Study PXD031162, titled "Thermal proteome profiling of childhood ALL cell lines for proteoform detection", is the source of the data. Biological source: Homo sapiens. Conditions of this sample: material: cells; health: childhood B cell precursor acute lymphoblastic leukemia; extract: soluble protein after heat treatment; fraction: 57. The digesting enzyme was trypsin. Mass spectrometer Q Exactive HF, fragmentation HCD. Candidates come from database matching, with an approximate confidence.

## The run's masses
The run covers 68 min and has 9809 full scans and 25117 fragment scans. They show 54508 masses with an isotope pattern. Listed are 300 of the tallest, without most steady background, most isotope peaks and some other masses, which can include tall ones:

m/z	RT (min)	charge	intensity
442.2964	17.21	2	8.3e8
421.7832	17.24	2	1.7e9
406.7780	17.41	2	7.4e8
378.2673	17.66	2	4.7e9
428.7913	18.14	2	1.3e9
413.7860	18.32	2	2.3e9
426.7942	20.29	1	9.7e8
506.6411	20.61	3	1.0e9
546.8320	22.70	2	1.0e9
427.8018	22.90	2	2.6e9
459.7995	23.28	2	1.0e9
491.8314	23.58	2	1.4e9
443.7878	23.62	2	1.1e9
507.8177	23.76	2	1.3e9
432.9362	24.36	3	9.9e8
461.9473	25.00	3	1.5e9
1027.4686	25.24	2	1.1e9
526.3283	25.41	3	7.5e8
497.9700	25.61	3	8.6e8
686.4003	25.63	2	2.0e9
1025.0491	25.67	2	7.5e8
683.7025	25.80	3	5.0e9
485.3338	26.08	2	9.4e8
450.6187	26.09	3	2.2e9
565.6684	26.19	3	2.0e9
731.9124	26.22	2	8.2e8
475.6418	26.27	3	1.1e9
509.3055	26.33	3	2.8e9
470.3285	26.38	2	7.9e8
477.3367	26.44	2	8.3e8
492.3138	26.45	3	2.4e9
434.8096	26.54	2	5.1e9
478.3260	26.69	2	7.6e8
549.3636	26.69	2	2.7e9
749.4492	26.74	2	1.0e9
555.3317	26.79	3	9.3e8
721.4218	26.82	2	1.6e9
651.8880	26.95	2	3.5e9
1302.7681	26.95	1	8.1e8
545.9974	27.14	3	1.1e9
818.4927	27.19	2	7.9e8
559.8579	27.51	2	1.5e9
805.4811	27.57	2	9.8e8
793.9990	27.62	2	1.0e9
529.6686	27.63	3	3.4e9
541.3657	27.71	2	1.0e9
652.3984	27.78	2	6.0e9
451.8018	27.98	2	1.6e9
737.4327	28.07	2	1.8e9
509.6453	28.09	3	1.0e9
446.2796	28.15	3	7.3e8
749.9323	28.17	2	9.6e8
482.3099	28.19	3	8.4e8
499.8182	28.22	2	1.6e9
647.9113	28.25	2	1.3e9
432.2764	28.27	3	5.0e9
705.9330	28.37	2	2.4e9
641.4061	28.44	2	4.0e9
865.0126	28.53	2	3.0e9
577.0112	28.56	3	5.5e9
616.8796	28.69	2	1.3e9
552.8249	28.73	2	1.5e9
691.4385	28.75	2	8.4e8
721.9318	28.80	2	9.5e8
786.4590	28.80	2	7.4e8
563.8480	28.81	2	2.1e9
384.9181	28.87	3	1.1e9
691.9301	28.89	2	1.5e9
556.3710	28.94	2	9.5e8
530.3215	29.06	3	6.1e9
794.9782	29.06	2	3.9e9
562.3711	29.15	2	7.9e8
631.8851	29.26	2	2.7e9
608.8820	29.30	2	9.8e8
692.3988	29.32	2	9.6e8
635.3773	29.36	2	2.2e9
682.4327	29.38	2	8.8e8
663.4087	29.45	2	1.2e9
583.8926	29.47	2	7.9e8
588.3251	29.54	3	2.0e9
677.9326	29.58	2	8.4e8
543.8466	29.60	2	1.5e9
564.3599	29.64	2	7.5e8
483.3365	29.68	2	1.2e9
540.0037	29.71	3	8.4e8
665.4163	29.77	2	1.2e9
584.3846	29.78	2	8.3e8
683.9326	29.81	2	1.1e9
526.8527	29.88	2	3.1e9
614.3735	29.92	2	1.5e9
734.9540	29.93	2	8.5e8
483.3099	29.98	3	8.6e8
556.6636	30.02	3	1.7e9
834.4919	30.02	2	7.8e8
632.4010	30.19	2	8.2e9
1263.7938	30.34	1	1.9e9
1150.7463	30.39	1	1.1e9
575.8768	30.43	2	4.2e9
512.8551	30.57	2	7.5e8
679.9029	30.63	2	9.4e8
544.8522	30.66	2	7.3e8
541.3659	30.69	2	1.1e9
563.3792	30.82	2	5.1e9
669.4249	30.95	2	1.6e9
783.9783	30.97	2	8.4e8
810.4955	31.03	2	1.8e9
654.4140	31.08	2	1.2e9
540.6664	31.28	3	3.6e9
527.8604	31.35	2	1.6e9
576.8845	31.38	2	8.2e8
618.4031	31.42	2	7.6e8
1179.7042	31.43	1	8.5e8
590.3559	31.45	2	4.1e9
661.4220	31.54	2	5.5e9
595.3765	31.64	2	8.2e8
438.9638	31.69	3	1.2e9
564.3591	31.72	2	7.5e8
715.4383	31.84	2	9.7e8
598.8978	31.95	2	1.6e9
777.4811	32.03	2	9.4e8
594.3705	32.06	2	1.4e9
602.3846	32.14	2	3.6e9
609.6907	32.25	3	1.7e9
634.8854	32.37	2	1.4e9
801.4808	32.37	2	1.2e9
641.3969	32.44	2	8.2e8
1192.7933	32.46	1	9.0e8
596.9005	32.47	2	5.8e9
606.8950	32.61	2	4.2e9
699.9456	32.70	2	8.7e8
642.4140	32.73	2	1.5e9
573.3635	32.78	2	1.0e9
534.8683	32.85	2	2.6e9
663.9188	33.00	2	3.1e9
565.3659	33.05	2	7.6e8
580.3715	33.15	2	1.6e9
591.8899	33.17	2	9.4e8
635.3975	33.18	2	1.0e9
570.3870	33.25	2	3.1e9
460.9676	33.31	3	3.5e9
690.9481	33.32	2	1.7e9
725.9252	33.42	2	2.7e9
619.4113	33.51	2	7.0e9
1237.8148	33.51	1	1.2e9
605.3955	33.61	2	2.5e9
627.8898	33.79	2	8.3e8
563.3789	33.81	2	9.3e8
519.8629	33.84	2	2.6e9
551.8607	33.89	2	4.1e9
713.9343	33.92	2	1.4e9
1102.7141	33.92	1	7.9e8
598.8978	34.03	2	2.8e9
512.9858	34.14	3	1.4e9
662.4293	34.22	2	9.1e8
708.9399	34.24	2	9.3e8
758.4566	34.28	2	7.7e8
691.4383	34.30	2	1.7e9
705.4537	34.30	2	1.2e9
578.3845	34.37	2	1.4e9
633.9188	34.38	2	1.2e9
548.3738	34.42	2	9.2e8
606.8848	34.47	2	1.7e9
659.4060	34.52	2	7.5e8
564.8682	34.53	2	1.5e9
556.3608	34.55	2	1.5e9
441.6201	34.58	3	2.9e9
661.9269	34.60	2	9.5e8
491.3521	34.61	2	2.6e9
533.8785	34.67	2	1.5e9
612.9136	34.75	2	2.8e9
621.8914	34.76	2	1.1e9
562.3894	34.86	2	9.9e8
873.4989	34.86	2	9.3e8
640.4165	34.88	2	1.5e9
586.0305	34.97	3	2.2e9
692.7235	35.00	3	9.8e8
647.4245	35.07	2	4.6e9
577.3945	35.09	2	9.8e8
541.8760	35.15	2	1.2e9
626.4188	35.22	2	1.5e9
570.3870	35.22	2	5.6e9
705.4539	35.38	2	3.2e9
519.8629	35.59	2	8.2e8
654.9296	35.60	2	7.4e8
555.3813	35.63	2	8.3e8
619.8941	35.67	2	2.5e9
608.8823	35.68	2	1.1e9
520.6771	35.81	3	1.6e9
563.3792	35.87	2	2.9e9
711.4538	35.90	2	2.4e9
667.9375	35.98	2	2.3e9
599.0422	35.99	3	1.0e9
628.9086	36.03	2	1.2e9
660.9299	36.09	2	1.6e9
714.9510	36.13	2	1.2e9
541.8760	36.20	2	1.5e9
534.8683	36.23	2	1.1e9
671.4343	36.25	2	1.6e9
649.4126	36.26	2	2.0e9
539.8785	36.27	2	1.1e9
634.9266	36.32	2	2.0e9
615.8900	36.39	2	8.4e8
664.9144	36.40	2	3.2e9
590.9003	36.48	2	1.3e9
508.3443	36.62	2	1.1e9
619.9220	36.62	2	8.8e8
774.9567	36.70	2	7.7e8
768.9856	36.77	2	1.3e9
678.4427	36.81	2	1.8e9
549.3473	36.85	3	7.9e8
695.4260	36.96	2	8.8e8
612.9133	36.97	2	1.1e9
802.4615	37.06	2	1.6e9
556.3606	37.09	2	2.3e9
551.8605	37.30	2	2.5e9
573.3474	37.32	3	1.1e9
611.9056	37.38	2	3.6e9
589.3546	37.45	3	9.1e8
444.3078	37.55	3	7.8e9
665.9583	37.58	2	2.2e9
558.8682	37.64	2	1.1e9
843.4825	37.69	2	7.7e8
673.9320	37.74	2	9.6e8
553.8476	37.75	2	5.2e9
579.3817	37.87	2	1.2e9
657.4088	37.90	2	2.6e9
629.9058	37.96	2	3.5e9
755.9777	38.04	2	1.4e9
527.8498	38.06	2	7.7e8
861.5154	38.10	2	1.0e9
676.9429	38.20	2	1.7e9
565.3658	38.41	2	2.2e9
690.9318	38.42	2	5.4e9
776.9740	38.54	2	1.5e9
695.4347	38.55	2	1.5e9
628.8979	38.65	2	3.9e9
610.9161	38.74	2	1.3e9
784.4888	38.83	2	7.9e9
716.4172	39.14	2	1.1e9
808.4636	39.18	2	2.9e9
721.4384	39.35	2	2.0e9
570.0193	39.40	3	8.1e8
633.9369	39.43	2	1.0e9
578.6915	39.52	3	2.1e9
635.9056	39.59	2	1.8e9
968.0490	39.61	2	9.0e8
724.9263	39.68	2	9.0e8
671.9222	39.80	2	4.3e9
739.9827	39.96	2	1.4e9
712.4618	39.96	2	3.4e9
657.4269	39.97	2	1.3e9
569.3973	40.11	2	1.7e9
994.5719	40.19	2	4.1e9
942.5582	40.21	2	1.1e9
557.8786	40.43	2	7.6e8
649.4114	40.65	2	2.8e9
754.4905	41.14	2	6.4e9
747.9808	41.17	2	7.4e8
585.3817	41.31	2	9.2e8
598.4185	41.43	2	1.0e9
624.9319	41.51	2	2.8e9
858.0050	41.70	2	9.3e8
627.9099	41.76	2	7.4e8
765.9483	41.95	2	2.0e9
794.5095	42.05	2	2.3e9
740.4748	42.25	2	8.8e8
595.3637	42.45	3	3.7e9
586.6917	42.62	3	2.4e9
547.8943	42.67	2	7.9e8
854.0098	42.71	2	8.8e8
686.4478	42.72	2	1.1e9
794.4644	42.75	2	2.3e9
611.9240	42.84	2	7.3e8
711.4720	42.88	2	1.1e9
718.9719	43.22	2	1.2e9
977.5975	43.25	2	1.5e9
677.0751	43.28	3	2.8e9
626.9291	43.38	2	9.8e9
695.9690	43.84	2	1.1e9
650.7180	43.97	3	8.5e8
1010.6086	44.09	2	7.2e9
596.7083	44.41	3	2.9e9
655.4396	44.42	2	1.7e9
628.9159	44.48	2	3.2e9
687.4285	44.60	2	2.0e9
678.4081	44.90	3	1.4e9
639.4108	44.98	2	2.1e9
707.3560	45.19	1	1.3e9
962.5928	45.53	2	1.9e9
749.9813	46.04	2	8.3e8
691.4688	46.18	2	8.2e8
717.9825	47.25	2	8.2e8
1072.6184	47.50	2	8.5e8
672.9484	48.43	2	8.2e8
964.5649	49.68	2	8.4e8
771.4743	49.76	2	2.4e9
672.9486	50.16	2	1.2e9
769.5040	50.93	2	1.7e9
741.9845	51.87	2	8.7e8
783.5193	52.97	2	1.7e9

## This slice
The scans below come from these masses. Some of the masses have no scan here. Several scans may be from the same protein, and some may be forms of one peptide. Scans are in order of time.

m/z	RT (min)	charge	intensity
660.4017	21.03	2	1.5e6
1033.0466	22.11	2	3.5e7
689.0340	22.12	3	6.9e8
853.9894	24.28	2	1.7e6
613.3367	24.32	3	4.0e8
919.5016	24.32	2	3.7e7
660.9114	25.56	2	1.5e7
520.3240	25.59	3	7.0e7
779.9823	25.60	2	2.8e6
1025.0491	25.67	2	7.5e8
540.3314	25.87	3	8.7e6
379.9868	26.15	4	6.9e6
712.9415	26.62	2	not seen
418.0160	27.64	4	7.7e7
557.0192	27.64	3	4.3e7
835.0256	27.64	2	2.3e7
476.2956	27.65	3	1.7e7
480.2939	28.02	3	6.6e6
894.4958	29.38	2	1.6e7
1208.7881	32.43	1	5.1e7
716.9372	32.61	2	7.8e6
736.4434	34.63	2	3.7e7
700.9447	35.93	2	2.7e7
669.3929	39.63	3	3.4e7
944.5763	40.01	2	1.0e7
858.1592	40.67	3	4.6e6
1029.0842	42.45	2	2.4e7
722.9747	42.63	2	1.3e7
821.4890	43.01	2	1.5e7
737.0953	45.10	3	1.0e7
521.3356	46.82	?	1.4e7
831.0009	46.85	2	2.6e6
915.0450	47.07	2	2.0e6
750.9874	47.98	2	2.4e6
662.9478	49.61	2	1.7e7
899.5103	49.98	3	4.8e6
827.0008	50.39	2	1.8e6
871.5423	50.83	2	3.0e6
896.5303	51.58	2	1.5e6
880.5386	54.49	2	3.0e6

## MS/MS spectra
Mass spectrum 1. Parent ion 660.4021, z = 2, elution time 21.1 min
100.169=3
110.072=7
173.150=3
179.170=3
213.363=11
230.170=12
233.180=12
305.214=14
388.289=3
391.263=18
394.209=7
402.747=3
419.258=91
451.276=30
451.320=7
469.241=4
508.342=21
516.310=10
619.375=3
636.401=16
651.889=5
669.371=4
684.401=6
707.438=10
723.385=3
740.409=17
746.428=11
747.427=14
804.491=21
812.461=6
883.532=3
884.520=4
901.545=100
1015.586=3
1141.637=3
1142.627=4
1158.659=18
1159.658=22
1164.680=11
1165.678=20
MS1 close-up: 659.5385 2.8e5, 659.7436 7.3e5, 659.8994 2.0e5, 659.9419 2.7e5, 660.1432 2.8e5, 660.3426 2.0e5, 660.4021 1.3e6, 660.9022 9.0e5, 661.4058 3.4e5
Peak assignments: 451.320 (y1), 508.342 (y2), 636.401 (y3), 707.438 (y4), 804.491 (y5), 402.747 (y5++), 901.545 (y6), 451.276 (y6++), 419.258 (b1), 516.310 (b2), 684.401 (b4), 812.461 (b5), 619.375 (y3-NH3), 884.520 (y6-NH3), 391.263 (a1), 651.889 (precursor-NH3++), 394.209 (int. PPAQ), 305.214 (whole tag)
Call: [TMTpro]-NPPAQGK[TMTpro] (99%)
Protein: RNA-binding protein 12 (RBM12, Q9NTZ6)

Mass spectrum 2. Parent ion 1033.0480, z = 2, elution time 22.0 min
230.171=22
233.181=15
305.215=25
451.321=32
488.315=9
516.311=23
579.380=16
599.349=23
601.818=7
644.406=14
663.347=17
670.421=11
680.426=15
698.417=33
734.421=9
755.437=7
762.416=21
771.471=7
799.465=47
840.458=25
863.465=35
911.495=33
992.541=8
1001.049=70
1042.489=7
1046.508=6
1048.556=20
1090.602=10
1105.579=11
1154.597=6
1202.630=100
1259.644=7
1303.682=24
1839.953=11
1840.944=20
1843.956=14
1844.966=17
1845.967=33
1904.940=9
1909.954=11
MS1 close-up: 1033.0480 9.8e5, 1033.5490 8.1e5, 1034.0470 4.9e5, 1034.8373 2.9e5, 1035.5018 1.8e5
Peak assignments: 451.321 (y1), 579.380 (y2), 680.426 (y3), 840.458 (y4), 911.495 (y5), 1048.556 (y6), 1105.579 (y7), 1202.630 (y8), 601.818 (y8++), 1303.682 (y9), 516.311 (b2), 663.347 (b3), 762.416 (b4), 863.465 (b5), 1154.597 (b8), 599.349 (b3-CH4SO), 698.417 (b4-CH4SO), 799.465 (b5-CH4SO), 1090.602 (b8-CH4SO), 488.315 (a2), 734.421 (a4), 1001.049 (precursor-CH4SO++), 305.215 (whole tag)
Call: [TMTpro]-PNM[Oxidation]VTPGHAC[Carbamidomethyl]TQK[TMTpro] (99%)
Protein: Fructose-bisphosphate aldolase A (ALDOA, P04075)

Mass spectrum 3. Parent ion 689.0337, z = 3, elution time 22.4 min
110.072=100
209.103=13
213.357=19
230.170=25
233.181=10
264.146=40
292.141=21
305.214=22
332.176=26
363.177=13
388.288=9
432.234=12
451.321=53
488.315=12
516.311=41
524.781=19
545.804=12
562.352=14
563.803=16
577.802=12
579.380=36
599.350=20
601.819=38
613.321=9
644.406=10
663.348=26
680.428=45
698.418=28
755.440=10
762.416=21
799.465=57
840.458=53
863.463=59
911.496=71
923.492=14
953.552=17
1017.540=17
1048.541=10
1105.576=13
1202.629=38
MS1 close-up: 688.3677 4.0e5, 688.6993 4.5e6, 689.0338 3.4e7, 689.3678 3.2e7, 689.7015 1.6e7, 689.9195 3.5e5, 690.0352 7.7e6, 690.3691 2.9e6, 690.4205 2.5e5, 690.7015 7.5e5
Same neutral mass as scan 2, at another charge and at about the same time. Recurring here: scan 2's y1, y2, y3, y4, y5, y7, y8 and y8++.
Peak assignments: 451.321 (y1), 579.380 (y2), 680.428 (y3), 840.458 (y4), 911.496 (y5), 524.781 (y6++), 1105.576 (y7), 1202.629 (y8), 601.819 (y8++), 516.311 (b2), 663.348 (b3), 762.416 (b4), 863.463 (b5), 1017.540 (b7), 577.802 (b8++), 613.321 (b9++), 562.352 (y2-NH3), 599.350 (b3-CH4SO), 698.418 (b4-CH4SO), 799.465 (b5-CH4SO), 488.315 (a2), 209.103 (int. HA), 292.141 (int. PGH), 363.177 (int. PGHA), 110.072 (Imm-H), 305.214 (whole tag)
Call: [TMTpro]-PNM[Oxidation]VTPGHAC[Carbamidomethyl]TQK[TMTpro] (99%)
Protein: Fructose-bisphosphate aldolase A (ALDOA, P04075)

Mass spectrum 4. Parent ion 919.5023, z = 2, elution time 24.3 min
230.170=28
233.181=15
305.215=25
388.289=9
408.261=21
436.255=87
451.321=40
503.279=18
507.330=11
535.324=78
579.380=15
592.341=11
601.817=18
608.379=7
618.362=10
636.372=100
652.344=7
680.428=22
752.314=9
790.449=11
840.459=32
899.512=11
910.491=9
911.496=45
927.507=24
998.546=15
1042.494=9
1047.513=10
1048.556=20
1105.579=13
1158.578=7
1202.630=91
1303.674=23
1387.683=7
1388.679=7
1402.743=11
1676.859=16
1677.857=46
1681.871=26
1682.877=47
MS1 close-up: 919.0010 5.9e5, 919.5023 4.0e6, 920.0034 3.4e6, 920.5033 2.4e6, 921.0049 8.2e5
Relative to scan 3, the neutral mass is about 227.09 Da lighter. Shared peaks include that scan's y1, y2, y3, y4, y5, y7, y8 and y8++. Shifted by that mass: scan 3's b3 to 436.255 (b1 here), b4 to 535.324 (b2 here), b5 to 636.372 (b3 here), b7 to 790.449 (b5 here).
Peak assignments: 451.321 (y1), 579.380 (y2), 680.428 (y3), 840.459 (y4), 911.496 (y5), 1048.556 (y6), 1105.579 (y7), 1202.630 (y8), 601.817 (y8++), 1303.674 (y9), 652.344 (y9++), 1402.743 (y10), 436.255 (b1), 535.324 (b2), 636.372 (b3), 790.449 (b5), 927.507 (b6), 998.546 (b7), 1158.578 (b8), 1387.683 (b10), 618.362 (b3-H2O), 408.261 (a1), 507.330 (a2), 608.379 (a3), 899.512 (a6), 910.491 (precursor-H2O++), 305.215 (whole tag), 1388.679 (b10 M+1)
Call: [TMTpro]-MVTPGHAC[Carbamidomethyl]TQK[TMTpro] (99%)
Protein: Fructose-bisphosphate aldolase A (ALDOA, P04075)

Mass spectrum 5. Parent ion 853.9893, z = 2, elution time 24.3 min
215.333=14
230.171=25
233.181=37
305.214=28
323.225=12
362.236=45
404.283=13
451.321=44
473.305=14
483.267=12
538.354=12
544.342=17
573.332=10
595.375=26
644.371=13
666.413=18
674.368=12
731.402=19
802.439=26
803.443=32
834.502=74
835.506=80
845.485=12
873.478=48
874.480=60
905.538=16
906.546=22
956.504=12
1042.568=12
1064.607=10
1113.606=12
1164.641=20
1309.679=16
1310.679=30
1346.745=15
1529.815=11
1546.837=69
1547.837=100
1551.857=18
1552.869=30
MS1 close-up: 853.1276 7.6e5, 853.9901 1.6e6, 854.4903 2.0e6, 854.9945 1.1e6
Peak assignments: 451.321 (y1), 538.354 (y2), 595.375 (y3), 666.413 (y4), 834.502 (y6), 905.538 (y7), 362.236 (b1), 573.332 (b4), 644.371 (b5), 731.402 (b6), 802.439 (b7), 873.478 (b8), 845.485 (precursor-NH3++), 305.214 (whole tag)
Call: [TMTpro]-GPGGASAAPAAGSK[TMTpro] (99%)
Protein: Inner nuclear membrane protein Man1 (LEMD3, Q9Y2U8)

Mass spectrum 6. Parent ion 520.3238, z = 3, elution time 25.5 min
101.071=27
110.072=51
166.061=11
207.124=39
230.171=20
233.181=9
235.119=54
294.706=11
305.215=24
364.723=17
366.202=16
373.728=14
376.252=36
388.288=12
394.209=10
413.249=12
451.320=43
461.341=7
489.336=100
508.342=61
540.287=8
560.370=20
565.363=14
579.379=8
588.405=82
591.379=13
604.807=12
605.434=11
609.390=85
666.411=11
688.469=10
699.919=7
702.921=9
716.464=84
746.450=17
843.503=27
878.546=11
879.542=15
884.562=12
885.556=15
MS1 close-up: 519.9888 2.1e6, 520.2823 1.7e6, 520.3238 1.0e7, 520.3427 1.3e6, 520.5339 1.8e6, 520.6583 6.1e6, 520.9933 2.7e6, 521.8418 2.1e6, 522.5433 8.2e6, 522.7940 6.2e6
Peak assignments: 451.320 (y1), 508.342 (y2), 609.390 (y3), 746.450 (y4), 373.728 (y4++), 843.503 (y5), 376.252 (b1), 489.336 (b2), 588.405 (b3), 716.464 (b4), 591.379 (y3-H2O), 364.723 (y4-H2O++), 413.249 (y5-H2O++), 461.341 (a2), 688.469 (a4), 207.124 (int. PH-CO), 235.119 (int. PH), 101.071 (Imm-Q), 110.072 (Imm-H), 305.215 (whole tag)
Call: [TMTpro]-ALVQPHTGK[TMTpro] (99%)
Protein: 6-phosphogluconolactonase (PGLS, O95336)

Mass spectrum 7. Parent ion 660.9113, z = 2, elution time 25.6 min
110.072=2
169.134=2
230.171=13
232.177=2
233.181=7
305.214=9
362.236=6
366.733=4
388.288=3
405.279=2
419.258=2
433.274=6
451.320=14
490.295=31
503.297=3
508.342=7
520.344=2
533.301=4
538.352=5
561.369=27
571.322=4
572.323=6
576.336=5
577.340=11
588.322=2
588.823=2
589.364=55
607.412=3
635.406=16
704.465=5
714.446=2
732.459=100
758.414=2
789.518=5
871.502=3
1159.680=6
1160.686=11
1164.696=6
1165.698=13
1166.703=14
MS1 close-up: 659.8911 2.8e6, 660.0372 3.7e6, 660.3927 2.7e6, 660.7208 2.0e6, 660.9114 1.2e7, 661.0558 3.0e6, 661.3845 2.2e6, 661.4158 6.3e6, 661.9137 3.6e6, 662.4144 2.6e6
Peak assignments: 451.320 (y1), 538.352 (y2), 635.406 (y3), 732.459 (y4), 366.733 (y4++), 362.236 (b1), 433.274 (b2), 490.295 (b3), 589.364 (b4), 520.344 (y2-H2O), 714.446 (y4-H2O), 405.279 (a2), 561.369 (a4), 305.214 (whole tag)
Call: [TMTpro]-GAGVPPSK[TMTpro] (99%)
Protein: Cullin-1 (CUL1, Q13616)

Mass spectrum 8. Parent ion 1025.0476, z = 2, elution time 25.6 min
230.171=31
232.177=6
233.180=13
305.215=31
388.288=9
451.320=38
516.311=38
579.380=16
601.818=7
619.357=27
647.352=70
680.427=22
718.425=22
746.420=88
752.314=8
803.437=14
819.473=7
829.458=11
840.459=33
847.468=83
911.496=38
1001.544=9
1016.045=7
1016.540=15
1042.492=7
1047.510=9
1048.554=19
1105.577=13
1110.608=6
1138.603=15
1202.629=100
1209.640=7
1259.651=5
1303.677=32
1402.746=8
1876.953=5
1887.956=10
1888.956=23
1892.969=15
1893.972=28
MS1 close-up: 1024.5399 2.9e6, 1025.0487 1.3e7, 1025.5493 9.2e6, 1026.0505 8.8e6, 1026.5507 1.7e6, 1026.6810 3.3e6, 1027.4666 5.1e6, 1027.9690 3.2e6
Against scan 3, this peptide measures about 16.00 Da lighter. Shared peaks include scan 3's y1, y2, y3, y4, y5, y7, y8 and y8++. Shifted by that mass: that scan's b3 to 647.352, b4 to 746.420, b5 to 847.468, b7 to 1001.544.
Peak assignments: 451.320 (y1), 579.380 (y2), 680.427 (y3), 840.459 (y4), 911.496 (y5), 1048.554 (y6), 1105.577 (y7), 1202.629 (y8), 601.818 (y8++), 1303.677 (y9), 1402.746 (y10), 516.311 (b2), 647.352 (b3), 746.420 (b4), 847.468 (b5), 1001.544 (b7), 1138.603 (b8), 1209.640 (b9), 829.458 (b5-H2O), 619.357 (a3), 718.425 (a4), 819.473 (a5), 1110.608 (a8), 1016.045 (precursor-H2O++), 1016.540 (precursor-NH3++), 305.215 (whole tag)
Call: [TMTpro]-PNMVTPGHAC[Carbamidomethyl]TQK[TMTpro] (99%)
Protein: Fructose-bisphosphate aldolase A (ALDOA, P04075)

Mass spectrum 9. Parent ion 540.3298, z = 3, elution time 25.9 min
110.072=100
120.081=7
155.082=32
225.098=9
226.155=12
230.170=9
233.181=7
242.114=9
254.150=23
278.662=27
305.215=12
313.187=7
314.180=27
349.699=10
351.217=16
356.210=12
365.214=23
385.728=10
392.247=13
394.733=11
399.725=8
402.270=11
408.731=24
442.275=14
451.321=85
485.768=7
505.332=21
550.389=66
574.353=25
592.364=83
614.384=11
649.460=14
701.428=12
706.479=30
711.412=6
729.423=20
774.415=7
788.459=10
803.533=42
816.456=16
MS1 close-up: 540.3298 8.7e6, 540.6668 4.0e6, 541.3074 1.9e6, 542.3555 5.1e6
Peak assignments: 451.321 (y1), 550.389 (y2), 649.460 (y3), 706.479 (y4), 803.533 (y5), 402.270 (y5++), 392.247 (b1), 505.332 (b2), 592.364 (b3), 729.423 (b4), 365.214 (b4++), 816.456 (b5), 408.731 (b5++), 485.768 (b7++), 574.353 (b3-H2O), 711.412 (b4-H2O), 356.210 (b4-H2O++), 399.725 (b5-H2O++), 701.428 (a4), 788.459 (a5), 155.082 (int. PG), 225.098 (int. SH), 242.114 (int. SPG), 254.150 (int. PGV), 110.072 (Imm-H), 305.215 (whole tag)
Call: [TMTpro]-SLSHSPGVVK[TMTpro] (99%)
Protein: Protein phosphatase Slingshot homolog 2 (SSH2, Q76I76)

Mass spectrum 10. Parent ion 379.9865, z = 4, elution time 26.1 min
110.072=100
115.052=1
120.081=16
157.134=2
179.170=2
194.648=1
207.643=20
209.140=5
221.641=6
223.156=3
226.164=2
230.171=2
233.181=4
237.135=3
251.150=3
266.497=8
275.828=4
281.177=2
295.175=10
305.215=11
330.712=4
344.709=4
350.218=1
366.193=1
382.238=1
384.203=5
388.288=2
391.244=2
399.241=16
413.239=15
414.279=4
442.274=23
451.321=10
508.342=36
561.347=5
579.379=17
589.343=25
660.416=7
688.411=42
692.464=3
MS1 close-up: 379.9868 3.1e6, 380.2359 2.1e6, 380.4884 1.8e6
Peak assignments: 451.321 (y1), 226.164 (y1++), 508.342 (y2), 579.379 (y3), 692.464 (y4), 442.274 (b1), 221.641 (b1++), 589.343 (b2), 295.175 (b2++), 688.411 (b3), 344.709 (b3++), 413.239 (b4++), 275.828 (b4+++), 414.279 (a1), 561.347 (a2), 660.416 (a3), 209.140 (int. VH-CO), 223.156 (int. HL-CO), 237.135 (int. VH), 251.150 (int. HL), 350.218 (int. VHL), 384.203 (int. FVH), 110.072 (Imm-H), 120.081 (Imm-F), 305.215 (whole tag)
Call: [TMTpro]-HFVHLAGK[TMTpro] (99%)
Protein: Glucocorticoid modulatory element-binding protein 1 (GMEB1, Q9Y692)

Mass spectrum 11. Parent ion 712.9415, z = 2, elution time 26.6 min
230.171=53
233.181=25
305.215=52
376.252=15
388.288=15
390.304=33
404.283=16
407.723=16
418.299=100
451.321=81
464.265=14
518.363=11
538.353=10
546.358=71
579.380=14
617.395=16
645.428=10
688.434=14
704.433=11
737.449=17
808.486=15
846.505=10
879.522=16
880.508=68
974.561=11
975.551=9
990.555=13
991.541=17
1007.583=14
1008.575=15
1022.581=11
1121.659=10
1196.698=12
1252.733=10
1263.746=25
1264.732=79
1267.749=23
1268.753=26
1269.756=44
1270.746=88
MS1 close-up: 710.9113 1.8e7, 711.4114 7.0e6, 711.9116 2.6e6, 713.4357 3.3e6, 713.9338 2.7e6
Peak assignments: 451.321 (y1), 579.380 (y2), 737.449 (y4), 808.486 (y5), 879.522 (y6), 1007.583 (y7), 418.299 (b1), 546.358 (b2), 617.395 (b3), 688.434 (b4), 846.505 (b6), 974.561 (b7), 990.555 (y7-NH3), 390.304 (a1), 518.363 (a2), 704.433 (precursor-NH3++), 305.215 (whole tag)
Call: [TMTpro]-IQAAGTQK[TMTpro] (99%)
Protein: Deoxyguanosine kinase, mitochondrial (DGUOK, Q16854)

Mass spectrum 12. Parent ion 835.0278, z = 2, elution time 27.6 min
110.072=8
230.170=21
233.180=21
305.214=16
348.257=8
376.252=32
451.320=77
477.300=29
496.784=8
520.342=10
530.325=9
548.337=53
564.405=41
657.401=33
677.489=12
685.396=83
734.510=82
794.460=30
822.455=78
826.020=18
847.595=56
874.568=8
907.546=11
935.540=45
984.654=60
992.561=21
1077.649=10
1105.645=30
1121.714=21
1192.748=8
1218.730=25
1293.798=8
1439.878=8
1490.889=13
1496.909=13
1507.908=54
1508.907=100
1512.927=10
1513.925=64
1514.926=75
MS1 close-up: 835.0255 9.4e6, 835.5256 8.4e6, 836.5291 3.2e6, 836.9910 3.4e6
Peak assignments: 451.320 (y1), 564.405 (y2), 677.489 (y3), 734.510 (y4), 847.595 (y5), 984.654 (y6), 1121.714 (y7), 1192.748 (y8), 1293.798 (y9), 376.252 (b1), 477.300 (b2), 548.337 (b3), 685.396 (b4), 822.455 (b5), 935.540 (b6), 992.561 (b7), 496.784 (b7++), 1105.645 (b8), 1218.730 (b9), 530.325 (b3-H2O), 348.257 (a1), 520.342 (a3), 657.401 (a4), 794.460 (a5), 907.546 (a6), 1077.649 (a8), 826.020 (precursor-H2O++), 110.072 (Imm-H), 305.214 (whole tag)
Call: [TMTpro]-ATAHHLGLLK[TMTpro] (99%)
Protein: Developmentally-regulated GTP-binding protein 1 (DRG1, Q9Y295)

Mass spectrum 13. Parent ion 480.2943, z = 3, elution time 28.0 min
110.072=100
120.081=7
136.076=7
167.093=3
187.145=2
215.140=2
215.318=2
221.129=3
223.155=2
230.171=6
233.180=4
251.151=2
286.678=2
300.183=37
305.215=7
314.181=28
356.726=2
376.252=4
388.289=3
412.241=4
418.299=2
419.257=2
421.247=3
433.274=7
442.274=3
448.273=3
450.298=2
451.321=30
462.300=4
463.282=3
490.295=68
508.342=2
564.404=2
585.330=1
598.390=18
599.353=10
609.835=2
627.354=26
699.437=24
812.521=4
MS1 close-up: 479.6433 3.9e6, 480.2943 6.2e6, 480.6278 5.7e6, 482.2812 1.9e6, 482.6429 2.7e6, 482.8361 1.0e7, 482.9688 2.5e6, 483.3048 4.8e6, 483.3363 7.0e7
Peak assignments: 451.321 (y1), 598.390 (y2), 699.437 (y3), 812.521 (y4), 376.252 (b1), 433.274 (b2), 490.295 (b3), 627.354 (b4), 314.181 (b4++), 421.247 (b6++), 412.241 (b6-H2O++), 462.300 (a3), 187.145 (int. IT-CO), 215.140 (int. IT), 223.155 (int. HI-CO), 251.151 (int. HI), 110.072 (Imm-H), 120.081 (Imm-F), 305.215 (whole tag)
Call: [TMTpro]-AGGHITFK[TMTpro] (99%)
Protein: RNA-binding protein 12 (RBM12, Q9NTZ6)

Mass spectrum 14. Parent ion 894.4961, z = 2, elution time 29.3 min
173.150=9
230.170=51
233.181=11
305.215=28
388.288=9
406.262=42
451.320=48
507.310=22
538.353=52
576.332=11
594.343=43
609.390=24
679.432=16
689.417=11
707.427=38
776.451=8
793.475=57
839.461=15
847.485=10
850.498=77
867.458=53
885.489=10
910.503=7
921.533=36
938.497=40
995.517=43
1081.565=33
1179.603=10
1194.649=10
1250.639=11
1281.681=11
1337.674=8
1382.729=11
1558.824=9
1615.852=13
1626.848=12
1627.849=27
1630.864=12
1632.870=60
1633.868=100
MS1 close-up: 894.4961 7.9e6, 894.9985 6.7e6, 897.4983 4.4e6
Peak assignments: 451.320 (y1), 538.353 (y2), 609.390 (y3), 793.475 (y5), 850.498 (y6), 921.533 (y7), 1081.565 (y8), 1194.649 (y9), 1281.681 (y10), 1382.729 (y11), 406.262 (b1), 507.310 (b2), 594.343 (b3), 707.427 (b4), 867.458 (b5), 938.497 (b6), 995.517 (b7), 1179.603 (b9), 1250.639 (b10), 1337.674 (b11), 776.451 (y5-NH3), 576.332 (b3-H2O), 689.417 (b4-H2O), 679.432 (a4), 839.461 (a5), 910.503 (a6), 885.489 (precursor-H2O++), 305.215 (whole tag)
Call: [TMTpro]-TTSLC[Carbamidomethyl]AGPSASK[TMTpro] (99%)
Protein: Kanadaptin (SLC4A1AP, Q9BWU0)

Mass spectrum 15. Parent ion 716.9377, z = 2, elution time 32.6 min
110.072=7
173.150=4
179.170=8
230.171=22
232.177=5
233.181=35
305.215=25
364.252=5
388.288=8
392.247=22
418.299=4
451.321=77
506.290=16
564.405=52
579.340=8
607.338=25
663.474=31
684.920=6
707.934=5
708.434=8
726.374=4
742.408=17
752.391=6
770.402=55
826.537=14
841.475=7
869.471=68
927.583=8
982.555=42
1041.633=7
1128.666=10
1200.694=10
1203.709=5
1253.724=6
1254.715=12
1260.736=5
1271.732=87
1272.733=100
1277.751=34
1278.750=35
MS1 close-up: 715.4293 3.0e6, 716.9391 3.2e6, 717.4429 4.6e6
Peak assignments: 451.321 (y1), 564.405 (y2), 663.474 (y3), 826.537 (y4), 927.583 (y5), 1041.633 (y6), 392.247 (b1), 506.290 (b2), 607.338 (b3), 770.402 (b4), 869.471 (b5), 982.555 (b6), 752.391 (b4-H2O), 364.252 (a1), 579.340 (a3), 742.408 (a4), 841.475 (a5), 707.934 (precursor-H2O++), 305.215 (whole tag), 708.434 (precursor-H2O++ M+1)
Call: [TMTpro]-SNTYVIK[TMTpro] (99%)
Protein: Protein lin-37 homolog (LIN37, Q96GY3)

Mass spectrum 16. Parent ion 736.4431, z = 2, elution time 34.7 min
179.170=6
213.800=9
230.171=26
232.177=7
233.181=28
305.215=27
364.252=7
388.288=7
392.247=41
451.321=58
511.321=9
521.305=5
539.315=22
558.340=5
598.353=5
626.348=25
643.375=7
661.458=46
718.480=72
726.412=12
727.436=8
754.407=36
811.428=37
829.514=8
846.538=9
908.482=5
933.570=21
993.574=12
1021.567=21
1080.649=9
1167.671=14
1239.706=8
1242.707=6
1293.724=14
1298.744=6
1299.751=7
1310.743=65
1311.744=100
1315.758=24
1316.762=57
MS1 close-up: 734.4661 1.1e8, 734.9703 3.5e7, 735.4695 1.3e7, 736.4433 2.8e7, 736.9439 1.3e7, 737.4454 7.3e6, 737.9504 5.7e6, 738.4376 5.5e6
Peak assignments: no assignments
Call: no confident match

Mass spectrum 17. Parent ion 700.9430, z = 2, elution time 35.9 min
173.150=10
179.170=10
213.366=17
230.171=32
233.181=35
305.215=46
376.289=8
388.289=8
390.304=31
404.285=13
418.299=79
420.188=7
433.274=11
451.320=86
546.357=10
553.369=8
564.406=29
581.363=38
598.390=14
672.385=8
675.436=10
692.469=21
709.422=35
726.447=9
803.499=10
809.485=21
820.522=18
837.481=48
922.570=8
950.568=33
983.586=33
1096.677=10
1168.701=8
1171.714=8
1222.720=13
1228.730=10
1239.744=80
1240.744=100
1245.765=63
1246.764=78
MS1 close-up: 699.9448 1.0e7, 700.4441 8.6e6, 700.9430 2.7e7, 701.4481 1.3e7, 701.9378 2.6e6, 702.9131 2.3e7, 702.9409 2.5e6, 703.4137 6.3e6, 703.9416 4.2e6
Peak assignments: 451.320 (y1), 564.406 (y2), 692.469 (y3), 820.522 (y5), 983.586 (y6), 418.299 (b1), 581.363 (b2), 709.422 (b4), 837.481 (b5), 950.568 (b6), 675.436 (y3-NH3), 803.499 (y5-NH3), 390.304 (a1), 553.369 (a2), 809.485 (a5), 922.570 (a6), 420.188 (int. YGAQ), 305.215 (whole tag)
Call: [TMTpro]-LYGAQIK[TMTpro] (65%)
Protein: CBY1-interacting BAR domain-containing protein 2 (CIBAR2, Q6ZTR7), if the peptide is right

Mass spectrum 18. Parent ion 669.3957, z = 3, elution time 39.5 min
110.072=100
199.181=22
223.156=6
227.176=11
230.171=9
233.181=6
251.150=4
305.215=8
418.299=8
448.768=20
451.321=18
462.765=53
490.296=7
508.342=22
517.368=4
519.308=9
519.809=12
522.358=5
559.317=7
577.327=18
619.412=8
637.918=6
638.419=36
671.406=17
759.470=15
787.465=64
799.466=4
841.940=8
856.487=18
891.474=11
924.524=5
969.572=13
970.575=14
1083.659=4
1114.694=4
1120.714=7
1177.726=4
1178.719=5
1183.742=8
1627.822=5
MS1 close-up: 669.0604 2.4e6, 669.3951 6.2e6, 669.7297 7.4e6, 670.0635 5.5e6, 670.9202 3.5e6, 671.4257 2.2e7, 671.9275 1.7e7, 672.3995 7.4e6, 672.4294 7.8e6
Peak assignments: 451.321 (y1), 508.342 (y2), 671.406 (y3), 799.466 (y4), 856.487 (y5), 969.572 (y6), 490.296 (b2), 577.327 (b3), 787.465 (b5), 924.524 (b6), 462.765 (b6++), 519.308 (b7++), 559.317 (b3-H2O), 759.470 (a5), 199.181 (int. IL-CO), 223.156 (int. LH-CO), 227.176 (int. IL), 251.150 (int. LH), 110.072 (Imm-H), 305.215 (whole tag), 519.809 (b7++ M+1), 970.575 (y6 M+1)
Call: [TMTpro]-GQSPLHILGQYGK[TMTpro] (99%)
Protein: Rabankyrin-5 (ANKFY1, Q9P2R3)

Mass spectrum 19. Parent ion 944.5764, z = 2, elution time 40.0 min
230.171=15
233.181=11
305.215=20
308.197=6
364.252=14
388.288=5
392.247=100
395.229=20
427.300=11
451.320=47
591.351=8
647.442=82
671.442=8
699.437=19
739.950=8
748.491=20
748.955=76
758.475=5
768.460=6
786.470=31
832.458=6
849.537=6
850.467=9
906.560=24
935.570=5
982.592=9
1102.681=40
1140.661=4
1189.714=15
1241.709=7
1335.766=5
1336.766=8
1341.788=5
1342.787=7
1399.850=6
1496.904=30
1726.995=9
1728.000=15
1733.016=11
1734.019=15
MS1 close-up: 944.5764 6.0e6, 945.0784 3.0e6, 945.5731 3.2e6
Peak assignments: 451.320 (y1), 647.442 (y3), 748.491 (y4), 849.537 (y5), 906.560 (y6), 1102.681 (y8), 1189.714 (y9), 1399.850 (y11), 1496.904 (y12), 748.955 (y12++), 392.247 (b1), 699.437 (b4), 786.470 (b5), 982.592 (b7), 1140.661 (b9), 1241.709 (b10), 739.950 (y12-H2O++), 768.460 (b5-H2O), 364.252 (a1), 671.442 (a4), 758.475 (a5), 935.570 (precursor-H2O++), 308.197 (int. PPL), 395.229 (int. PPLS), 591.351 (int. PPLSPV), 305.215 (whole tag)
Call: [TMTpro]-SPPLSPVGTTPVK[TMTpro] (99%)
Protein: Ashwin (C2orf49, Q9BVC5)

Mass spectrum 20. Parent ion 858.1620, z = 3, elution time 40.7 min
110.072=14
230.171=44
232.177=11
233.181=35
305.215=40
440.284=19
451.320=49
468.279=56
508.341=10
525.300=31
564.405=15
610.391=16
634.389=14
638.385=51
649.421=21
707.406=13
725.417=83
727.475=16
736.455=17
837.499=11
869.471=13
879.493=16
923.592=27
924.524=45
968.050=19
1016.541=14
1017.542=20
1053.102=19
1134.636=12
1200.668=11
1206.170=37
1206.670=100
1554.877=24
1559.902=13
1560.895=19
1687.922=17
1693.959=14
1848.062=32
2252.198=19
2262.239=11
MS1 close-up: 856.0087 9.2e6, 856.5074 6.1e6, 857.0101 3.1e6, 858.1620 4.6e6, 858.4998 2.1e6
Peak assignments: 451.320 (y1), 564.405 (y2), 727.475 (y3), 923.592 (y5), 634.389 (y8++), 1848.062 (y14), 924.524 (y14++), 968.050 (y15++), 1053.102 (y17++), 468.279 (b1), 525.300 (b2), 638.385 (b3), 725.417 (b4), 879.493 (b6), 707.406 (b4-H2O), 440.284 (a1), 610.391 (a3), 305.215 (whole tag)
Call: [TMTpro]-YGLSPGPVTESTRPVYLK[TMTpro] (99%)
Protein: Inner nuclear membrane protein Man1 (LEMD3, Q9Y2U8)

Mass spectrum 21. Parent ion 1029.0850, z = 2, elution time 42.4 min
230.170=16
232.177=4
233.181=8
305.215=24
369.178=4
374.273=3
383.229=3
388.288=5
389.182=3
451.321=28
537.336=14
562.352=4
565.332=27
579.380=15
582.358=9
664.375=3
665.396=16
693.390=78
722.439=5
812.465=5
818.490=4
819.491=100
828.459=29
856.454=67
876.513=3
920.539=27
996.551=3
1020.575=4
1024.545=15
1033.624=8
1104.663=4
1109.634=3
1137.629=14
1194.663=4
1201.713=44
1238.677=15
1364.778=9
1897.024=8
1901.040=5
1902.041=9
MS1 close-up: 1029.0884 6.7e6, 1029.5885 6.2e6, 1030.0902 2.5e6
Peak assignments: 451.321 (y1), 579.380 (y2), 722.439 (y3), 819.491 (y4), 920.539 (y5), 1033.624 (y6), 1104.663 (y7), 1201.713 (y8), 1364.778 (y9), 828.459 (y11++), 565.332 (b2), 693.390 (b3), 856.454 (b4), 1024.545 (b6), 1137.629 (b7), 1238.677 (b8), 562.352 (y2-NH3), 374.273 (a1), 537.336 (a2), 665.396 (a3), 996.551 (a6), 1109.634 (a7), 1020.575 (precursor-NH3++), 369.178 (int. PE[Methyl]Q), 383.229 (int. PALT), 389.182 (int. QYP), 305.215 (whole tag)
Call: [TMTpro]-PYQYPALTPE[Methyl]QK[TMTpro] (90%)
Protein: Fructose-bisphosphate aldolase A (ALDOA, P04075)

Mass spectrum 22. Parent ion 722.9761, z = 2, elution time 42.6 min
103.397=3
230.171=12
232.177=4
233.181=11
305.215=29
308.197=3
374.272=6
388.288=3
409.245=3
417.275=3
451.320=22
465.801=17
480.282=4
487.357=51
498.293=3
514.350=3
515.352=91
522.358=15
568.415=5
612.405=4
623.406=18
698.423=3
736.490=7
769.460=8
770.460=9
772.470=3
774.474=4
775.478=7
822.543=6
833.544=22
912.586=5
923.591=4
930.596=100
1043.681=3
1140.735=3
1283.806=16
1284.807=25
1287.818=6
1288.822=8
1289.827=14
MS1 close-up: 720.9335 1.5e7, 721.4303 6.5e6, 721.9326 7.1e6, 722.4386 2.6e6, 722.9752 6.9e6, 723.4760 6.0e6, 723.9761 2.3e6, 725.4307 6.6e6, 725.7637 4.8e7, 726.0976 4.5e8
Peak assignments: 451.320 (y1), 522.358 (y2), 623.406 (y3), 736.490 (y4), 833.544 (y5), 417.275 (y5++), 930.596 (y6), 465.801 (y6++), 1043.681 (y7), 515.352 (b2), 612.405 (b3), 822.543 (b5), 923.591 (b6), 912.586 (y6-H2O), 374.272 (a1), 487.357 (a2), 308.197 (int. LPP), 409.245 (int. PPLT), 480.282 (int. PPLTA), 305.215 (whole tag)
Call: [TMTpro]-PLPPLTAK[TMTpro] (99%)
Protein: Inner nuclear membrane protein Man1 (LEMD3, Q9Y2U8)

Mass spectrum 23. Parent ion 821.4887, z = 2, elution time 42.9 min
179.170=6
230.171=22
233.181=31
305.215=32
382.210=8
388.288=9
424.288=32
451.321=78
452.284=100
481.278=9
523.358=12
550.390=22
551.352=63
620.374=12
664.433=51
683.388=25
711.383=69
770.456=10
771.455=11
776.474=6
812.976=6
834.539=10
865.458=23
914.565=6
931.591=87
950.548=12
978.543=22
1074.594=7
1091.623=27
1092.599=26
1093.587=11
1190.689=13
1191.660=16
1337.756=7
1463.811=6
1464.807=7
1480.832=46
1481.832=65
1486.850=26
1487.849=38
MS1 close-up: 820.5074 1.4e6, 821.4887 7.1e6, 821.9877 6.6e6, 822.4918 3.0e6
Peak assignments: 451.321 (y1), 550.390 (y2), 664.433 (y3), 834.539 (y5), 931.591 (y6), 1091.623 (y7), 1190.689 (y8), 452.284 (b1), 551.352 (b2), 711.383 (b3), 865.458 (b5), 978.543 (b6), 1191.660 (b8), 914.565 (y6-NH3), 1074.594 (y7-NH3), 424.288 (a1), 523.358 (a2), 683.388 (a3), 950.548 (a6), 812.976 (precursor-NH3++), 382.210 (int. PGIN), 481.278 (int. PGINV), 305.215 (whole tag)
Call: [TMTpro]-FVC[Carbamidomethyl]PGINVK[TMTpro] (99%)
Protein: Glucocorticoid modulatory element-binding protein 1 (GMEB1, Q9Y692) (or a close relative)

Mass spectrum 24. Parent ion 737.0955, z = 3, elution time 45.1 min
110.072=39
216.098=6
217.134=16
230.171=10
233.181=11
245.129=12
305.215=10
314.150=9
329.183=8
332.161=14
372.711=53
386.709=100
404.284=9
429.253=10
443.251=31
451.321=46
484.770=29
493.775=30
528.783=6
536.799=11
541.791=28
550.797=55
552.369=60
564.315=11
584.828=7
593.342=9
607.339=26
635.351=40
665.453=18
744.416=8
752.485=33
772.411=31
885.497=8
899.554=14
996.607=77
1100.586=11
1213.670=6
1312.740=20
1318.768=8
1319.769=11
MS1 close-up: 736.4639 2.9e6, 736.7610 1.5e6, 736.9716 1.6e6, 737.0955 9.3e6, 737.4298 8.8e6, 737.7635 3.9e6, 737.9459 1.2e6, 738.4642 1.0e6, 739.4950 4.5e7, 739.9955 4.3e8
Peak assignments: 451.321 (y1), 552.369 (y2), 665.453 (y3), 752.485 (y4), 899.554 (y5), 996.607 (y6), 404.284 (b1), 564.315 (b2), 635.351 (b3), 772.411 (b4), 386.709 (b4++), 885.497 (b5), 443.251 (b5++), 493.775 (b6++), 1100.586 (b7), 550.797 (b7++), 1213.670 (b8), 607.339 (b8++), 484.770 (b6-H2O++), 541.791 (b7-H2O++), 744.416 (a4), 216.098 (int. TN), 217.134 (int. PF-CO), 245.129 (int. PF), 314.150 (int. PFS-H2O), 329.183 (int. ITN), 332.161 (int. PFS), 110.072 (Imm-H), 305.215 (whole tag)
Call: [TMTpro]-VC[Carbamidomethyl]AHITNIPFSITK[TMTpro] (99%)
Protein: RNA-binding protein 12 (RBM12, Q9NTZ6)

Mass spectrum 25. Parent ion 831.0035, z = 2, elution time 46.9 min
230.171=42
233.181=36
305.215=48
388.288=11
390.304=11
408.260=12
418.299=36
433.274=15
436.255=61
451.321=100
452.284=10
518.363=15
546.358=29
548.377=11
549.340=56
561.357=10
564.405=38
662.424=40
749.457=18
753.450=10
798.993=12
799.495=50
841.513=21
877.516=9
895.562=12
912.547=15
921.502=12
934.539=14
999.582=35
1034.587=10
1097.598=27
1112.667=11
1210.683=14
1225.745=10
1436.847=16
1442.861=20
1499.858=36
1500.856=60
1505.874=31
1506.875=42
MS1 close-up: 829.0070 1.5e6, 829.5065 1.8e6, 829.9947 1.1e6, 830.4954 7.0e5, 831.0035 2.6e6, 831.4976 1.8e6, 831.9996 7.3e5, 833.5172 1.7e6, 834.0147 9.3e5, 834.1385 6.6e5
Peak assignments: 451.321 (y1), 564.405 (y2), 841.513 (y5), 912.547 (y6), 999.582 (y7), 1112.667 (y8), 1225.745 (y9), 436.255 (b1), 549.340 (b2), 662.424 (b3), 749.457 (b4), 877.516 (b6), 934.539 (b7), 1097.598 (b8), 1210.683 (b9), 408.260 (a1), 305.215 (whole tag)
Call: [TMTpro]-MLISAGGYIK[TMTpro] (99%)
Protein: Apoptotic protease-activating factor 1 (APAF1, O14727)

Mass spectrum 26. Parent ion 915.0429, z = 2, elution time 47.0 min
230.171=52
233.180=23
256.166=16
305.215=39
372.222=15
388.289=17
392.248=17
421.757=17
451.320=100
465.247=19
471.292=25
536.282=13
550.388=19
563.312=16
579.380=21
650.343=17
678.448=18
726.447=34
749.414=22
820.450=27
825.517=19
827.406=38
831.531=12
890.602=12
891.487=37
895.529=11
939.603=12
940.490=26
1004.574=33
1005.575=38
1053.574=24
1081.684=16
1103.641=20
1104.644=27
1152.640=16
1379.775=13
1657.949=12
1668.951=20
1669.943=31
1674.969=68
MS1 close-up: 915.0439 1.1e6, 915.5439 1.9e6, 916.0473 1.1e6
Peak assignments: 451.320 (y1), 579.380 (y2), 726.447 (y3), 825.517 (y4), 392.248 (b1), 563.312 (b3), 650.343 (b4), 749.414 (b5), 820.450 (b6), 891.487 (b7), 1004.574 (b8), 1103.641 (b9), 256.166 (int. AAL), 305.215 (whole tag), 1005.575 (b8 M+1), 1104.644 (b9 M+1)
Call: [TMTpro]-SGNSVAALVFQK[TMTpro] (99%)
Protein: EEF1A lysine methyltransferase 2 (EEF1AKMT2, Q5JPI9)

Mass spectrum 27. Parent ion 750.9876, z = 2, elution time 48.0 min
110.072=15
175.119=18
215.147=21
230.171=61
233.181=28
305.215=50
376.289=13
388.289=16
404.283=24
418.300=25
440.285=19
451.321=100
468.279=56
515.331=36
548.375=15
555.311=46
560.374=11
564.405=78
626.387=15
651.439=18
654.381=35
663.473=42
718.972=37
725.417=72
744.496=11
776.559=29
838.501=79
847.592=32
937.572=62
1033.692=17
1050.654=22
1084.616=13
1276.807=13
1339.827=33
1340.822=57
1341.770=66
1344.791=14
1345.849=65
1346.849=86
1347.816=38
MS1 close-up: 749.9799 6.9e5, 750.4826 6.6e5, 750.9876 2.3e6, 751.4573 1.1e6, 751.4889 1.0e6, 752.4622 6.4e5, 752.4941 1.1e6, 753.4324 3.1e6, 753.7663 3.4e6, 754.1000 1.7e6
Peak assignments: 451.321 (y1), 564.405 (y2), 663.473 (y3), 776.559 (y4), 847.592 (y5), 1033.692 (y7), 468.279 (b1), 555.311 (b2), 654.381 (b3), 725.417 (b4), 838.501 (b5), 937.572 (b6), 1050.654 (b7), 440.285 (a1), 626.387 (a3), 305.215 (whole tag)
Call: [TMTpro]-YSVALVLK[TMTpro] (99%)
Protein: COMM domain-containing protein 5 (COMMD5, Q9GZQ3)

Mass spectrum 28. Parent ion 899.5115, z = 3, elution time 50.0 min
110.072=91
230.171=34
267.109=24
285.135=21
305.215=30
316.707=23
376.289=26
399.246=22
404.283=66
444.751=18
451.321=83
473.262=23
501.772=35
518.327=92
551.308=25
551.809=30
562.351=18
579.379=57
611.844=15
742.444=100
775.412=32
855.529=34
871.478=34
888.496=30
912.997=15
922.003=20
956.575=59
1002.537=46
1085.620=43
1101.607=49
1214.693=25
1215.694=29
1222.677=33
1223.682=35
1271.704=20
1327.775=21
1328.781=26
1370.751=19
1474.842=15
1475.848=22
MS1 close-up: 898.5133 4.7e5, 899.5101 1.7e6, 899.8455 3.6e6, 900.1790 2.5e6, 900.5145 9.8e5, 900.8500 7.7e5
Peak assignments: 451.321 (y1), 579.379 (y2), 742.444 (y3), 855.529 (y4), 956.575 (y5), 1085.620 (y6), 1222.677 (y7), 611.844 (y7++), 404.283 (b1), 518.327 (b2), 775.412 (b4), 888.496 (b5), 1002.537 (b7), 1101.607 (b8), 1214.693 (b9), 1327.775 (b10), 1474.842 (b11), 562.351 (y2-NH3), 376.289 (a1), 267.109 (int. HE), 285.135 (int. FH), 110.072 (Imm-H), 305.215 (whole tag), 1215.694 (b9 M+1), 1223.682 (y7 M+1), 1328.781 (b10 M+1), 1475.848 (b11 M+1)
Call: [TMTpro]-VNPC[Carbamidomethyl]IGGVILFHETLYQK[TMTpro] (99%)
Protein: Fructose-bisphosphate aldolase A (ALDOA, P04075)

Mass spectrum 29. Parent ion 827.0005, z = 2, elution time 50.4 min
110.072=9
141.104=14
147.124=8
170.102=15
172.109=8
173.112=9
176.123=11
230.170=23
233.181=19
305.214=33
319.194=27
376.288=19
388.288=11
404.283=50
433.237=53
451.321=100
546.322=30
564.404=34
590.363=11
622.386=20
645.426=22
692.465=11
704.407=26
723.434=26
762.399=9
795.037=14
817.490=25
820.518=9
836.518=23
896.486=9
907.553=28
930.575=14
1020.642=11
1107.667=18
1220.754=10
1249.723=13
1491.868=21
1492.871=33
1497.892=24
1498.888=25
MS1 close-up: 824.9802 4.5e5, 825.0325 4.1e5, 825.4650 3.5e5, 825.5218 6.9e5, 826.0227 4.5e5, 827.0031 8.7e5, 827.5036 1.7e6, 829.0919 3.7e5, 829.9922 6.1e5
Peak assignments: 451.321 (y1), 622.386 (y3), 723.434 (y4), 836.518 (y5), 1249.723 (y8), 404.283 (b1), 590.363 (b2), 704.407 (b3), 817.490 (b4), 930.575 (b5), 376.288 (a1), 305.214 (whole tag)
Call: [TMTpro]-VWNIITGNK[TMTpro] (99%)
Protein: Apoptotic protease-activating factor 1 (APAF1, O14727)

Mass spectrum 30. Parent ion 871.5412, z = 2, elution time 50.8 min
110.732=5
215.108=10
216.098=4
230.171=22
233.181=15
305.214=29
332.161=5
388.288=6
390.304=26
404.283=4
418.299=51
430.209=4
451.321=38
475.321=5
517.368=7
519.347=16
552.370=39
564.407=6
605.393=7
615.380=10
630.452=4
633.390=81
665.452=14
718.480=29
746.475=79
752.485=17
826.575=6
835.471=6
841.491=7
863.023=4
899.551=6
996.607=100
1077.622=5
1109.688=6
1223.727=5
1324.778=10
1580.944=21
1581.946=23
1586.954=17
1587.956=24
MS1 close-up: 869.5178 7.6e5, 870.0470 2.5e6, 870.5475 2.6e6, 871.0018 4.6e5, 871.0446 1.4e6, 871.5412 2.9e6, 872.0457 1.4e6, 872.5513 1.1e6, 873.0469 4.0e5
Relative to scan 24, this peptide measures about 467.20 Da lighter. Recurring here: scan 24's y1, y2, y3, y4, y5 and y6. Shifted by that mass: that scan's b5 to 418.299 (b1 here), b7 to 633.390 (b3 here), b8 to 746.475 (b4 here).
Peak assignments: 451.321 (y1), 552.370 (y2), 665.452 (y3), 752.485 (y4), 899.551 (y5), 996.607 (y6), 1109.688 (y7), 1223.727 (y8), 1324.778 (y9), 418.299 (b1), 519.347 (b2), 633.390 (b3), 746.475 (b4), 1077.622 (b7), 615.380 (b3-H2O), 390.304 (a1), 605.393 (a3), 718.480 (a4), 863.023 (precursor-NH3++), 216.098 (int. TN), 332.161 (int. PFS), 305.214 (whole tag)
Call: [TMTpro]-ITNIPFSITK[TMTpro] (99%)
Protein: RNA-binding protein 12 (RBM12, Q9NTZ6)

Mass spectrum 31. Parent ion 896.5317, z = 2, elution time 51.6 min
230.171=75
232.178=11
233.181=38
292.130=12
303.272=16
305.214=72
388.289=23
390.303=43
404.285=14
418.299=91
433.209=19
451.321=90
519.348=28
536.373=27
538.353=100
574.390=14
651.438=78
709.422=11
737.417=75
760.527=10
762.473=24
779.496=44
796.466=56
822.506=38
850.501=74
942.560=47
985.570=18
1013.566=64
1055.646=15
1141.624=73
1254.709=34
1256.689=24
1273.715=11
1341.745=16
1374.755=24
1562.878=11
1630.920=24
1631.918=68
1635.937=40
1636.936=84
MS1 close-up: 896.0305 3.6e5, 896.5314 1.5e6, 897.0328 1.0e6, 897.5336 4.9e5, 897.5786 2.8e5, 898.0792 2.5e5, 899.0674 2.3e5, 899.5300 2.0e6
Peak assignments: 451.321 (y1), 538.353 (y2), 651.438 (y3), 779.496 (y4), 942.560 (y5), 1055.646 (y6), 1273.715 (y7), 1374.755 (y8), 418.299 (b1), 519.348 (b2), 737.417 (b3), 850.501 (b4), 1013.566 (b5), 1141.624 (b6), 1254.709 (b7), 1341.745 (b8), 762.473 (y4-NH3), 1256.689 (y7-NH3), 390.303 (a1), 709.422 (a3), 822.506 (a4), 985.570 (a5), 292.130 (int. YQ), 433.209 (int. TW[Dioxidation]L), 305.214 (whole tag)
Call: [TMTpro]-LTW[Dioxidation]LYQLSK[TMTpro] (90%)
Protein: Cullin-1 (CUL1, Q13616)

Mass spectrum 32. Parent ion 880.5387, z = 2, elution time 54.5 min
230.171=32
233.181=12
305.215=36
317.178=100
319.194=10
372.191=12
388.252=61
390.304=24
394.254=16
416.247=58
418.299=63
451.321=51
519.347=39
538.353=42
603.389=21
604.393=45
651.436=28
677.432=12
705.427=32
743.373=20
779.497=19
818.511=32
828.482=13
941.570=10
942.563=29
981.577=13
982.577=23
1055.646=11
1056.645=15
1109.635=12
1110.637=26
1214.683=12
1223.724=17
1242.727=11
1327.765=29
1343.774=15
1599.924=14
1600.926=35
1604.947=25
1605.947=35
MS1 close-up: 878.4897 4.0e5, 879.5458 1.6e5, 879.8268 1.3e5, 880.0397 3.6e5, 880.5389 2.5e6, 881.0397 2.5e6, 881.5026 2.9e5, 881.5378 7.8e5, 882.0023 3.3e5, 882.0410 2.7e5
Against scan 31, this peptide measures about 31.99 Da lighter. Shared peaks include that scan's b1, b2, y1, y2, y3, y4, y5 and y6. Moved by the same mass: scan 31's b3 to 705.427, b4 to 818.511, b5 to 981.577, b6 to 1109.635.
Peak assignments: 451.321 (y1), 538.353 (y2), 651.436 (y3), 779.497 (y4), 942.563 (y5), 1055.646 (y6), 418.299 (b1), 519.347 (b2), 705.427 (b3), 818.511 (b4), 981.577 (b5), 1109.635 (b6), 1223.724 (y7-H2O), 390.304 (a1), 677.432 (a3), 305.215 (whole tag)
Call: [TMTpro]-LTWLYQLSK[TMTpro] (99%)
Protein: Cullin-1 (CUL1, Q13616)

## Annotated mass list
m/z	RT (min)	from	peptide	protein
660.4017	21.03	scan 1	[TMTpro]-NPPAQGK[TMTpro]	RBM12
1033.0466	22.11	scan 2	[TMTpro]-PNM[Oxidation]VTPGHAC[Carbamidomethyl]TQK[TMTpro]	ALDOA
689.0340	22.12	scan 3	[TMTpro]-PNM[Oxidation]VTPGHAC[Carbamidomethyl]TQK[TMTpro]	ALDOA
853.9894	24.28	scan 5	[TMTpro]-GPGGASAAPAAGSK[TMTpro]	LEMD3
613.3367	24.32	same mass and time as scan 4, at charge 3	[TMTpro]-MVTPGHAC[Carbamidomethyl]TQK[TMTpro]	ALDOA
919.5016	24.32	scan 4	[TMTpro]-MVTPGHAC[Carbamidomethyl]TQK[TMTpro]	ALDOA
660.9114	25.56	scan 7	[TMTpro]-GAGVPPSK[TMTpro]	CUL1
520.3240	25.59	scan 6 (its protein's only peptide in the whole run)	[TMTpro]-ALVQPHTGK[TMTpro]	PGLS (rests on one peptide)
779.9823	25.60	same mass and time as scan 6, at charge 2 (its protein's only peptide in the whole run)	[TMTpro]-ALVQPHTGK[TMTpro]	PGLS (rests on one peptide)
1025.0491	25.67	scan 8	[TMTpro]-PNMVTPGHAC[Carbamidomethyl]TQK[TMTpro]	ALDOA
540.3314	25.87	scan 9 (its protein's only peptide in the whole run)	[TMTpro]-SLSHSPGVVK[TMTpro]	SSH2 (rests on one peptide)
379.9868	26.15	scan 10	[TMTpro]-HFVHLAGK[TMTpro]	GMEB1
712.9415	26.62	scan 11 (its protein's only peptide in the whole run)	[TMTpro]-IQAAGTQK[TMTpro]	DGUOK (rests on one peptide)
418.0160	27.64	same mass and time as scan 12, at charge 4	[TMTpro]-ATAHHLGLLK[TMTpro]	DRG1
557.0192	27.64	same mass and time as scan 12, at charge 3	[TMTpro]-ATAHHLGLLK[TMTpro]	DRG1
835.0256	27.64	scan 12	[TMTpro]-ATAHHLGLLK[TMTpro]	DRG1
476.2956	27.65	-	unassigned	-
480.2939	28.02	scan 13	[TMTpro]-AGGHITFK[TMTpro]	RBM12
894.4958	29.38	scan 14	[TMTpro]-TTSLC[Carbamidomethyl]AGPSASK[TMTpro]	SLC4A1AP
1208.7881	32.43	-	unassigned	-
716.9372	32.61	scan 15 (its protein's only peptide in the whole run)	[TMTpro]-SNTYVIK[TMTpro]	LIN37 (rests on one peptide)
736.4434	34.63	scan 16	unassigned	-
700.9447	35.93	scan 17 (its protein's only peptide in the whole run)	[TMTpro]-LYGAQIK[TMTpro] (uncertain)	CIBAR2, if the peptide is right (rests on one peptide)
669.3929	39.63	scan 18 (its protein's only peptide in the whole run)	[TMTpro]-GQSPLHILGQYGK[TMTpro]	ANKFY1 (rests on one peptide)
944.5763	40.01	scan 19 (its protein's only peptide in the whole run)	[TMTpro]-SPPLSPVGTTPVK[TMTpro]	C2orf49 (rests on one peptide)
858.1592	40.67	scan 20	[TMTpro]-YGLSPGPVTESTRPVYLK[TMTpro]	LEMD3
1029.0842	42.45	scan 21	[TMTpro]-PYQYPALTPE[Methyl]QK[TMTpro]	ALDOA
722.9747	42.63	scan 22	[TMTpro]-PLPPLTAK[TMTpro]	LEMD3
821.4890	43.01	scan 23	[TMTpro]-FVC[Carbamidomethyl]PGINVK[TMTpro]	GMEB1 (or a close relative)
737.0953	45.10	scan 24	[TMTpro]-VC[Carbamidomethyl]AHITNIPFSITK[TMTpro]	RBM12
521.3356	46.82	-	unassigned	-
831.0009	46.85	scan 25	[TMTpro]-MLISAGGYIK[TMTpro]	APAF1
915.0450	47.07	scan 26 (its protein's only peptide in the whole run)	[TMTpro]-SGNSVAALVFQK[TMTpro]	EEF1AKMT2 (rests on one peptide)
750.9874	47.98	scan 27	[TMTpro]-YSVALVLK[TMTpro]	COMMD5
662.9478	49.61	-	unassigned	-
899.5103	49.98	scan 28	[TMTpro]-VNPC[Carbamidomethyl]IGGVILFHETLYQK[TMTpro]	ALDOA
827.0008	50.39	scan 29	[TMTpro]-VWNIITGNK[TMTpro]	APAF1
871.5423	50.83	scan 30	[TMTpro]-ITNIPFSITK[TMTpro]	RBM12
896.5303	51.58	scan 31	[TMTpro]-LTW[Dioxidation]LYQLSK[TMTpro]	CUL1
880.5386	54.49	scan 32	[TMTpro]-LTWLYQLSK[TMTpro]	CUL1

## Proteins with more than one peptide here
- Scans 1, 13, 24 and 30: 4 peptides of RNA-binding protein 12 (RBM12, Q9NTZ6). These scans cover residues 385-392, 544-557 and 630-636 of its 932 residues.
- Scans 2, 3, 4, 8, 21 and 28: 4 peptides of Fructose-bisphosphate aldolase A (ALDOA, P04075). These scans cover residues 2-13, 70-87 and 231-243 of its 364 residues.
- Scans 5, 20 and 22: 3 peptides of Inner nuclear membrane protein Man1 (LEMD3, Q9Y2U8). These scans cover residues 24-41, 121-134 and 293-300 of its 911 residues.
- Scans 7, 31 and 32: 2 peptides of Cullin-1 (CUL1, Q13616). These scans cover residues 64-71 and 579-587 of its 776 residues.
- Scans 10 and 23: 2 peptides of Glucocorticoid modulatory element-binding protein 1 (GMEB1, Q9Y692). These scans cover residues 111-119 and 132-139 of its 573 residues. 1 of the peptides could also come from a close relative.
- Scans 25 and 29: 2 peptides of Apoptotic protease-activating factor 1 (APAF1, O14727). These scans cover residues 1069-1077 and 1191-1200 of its 1248 residues.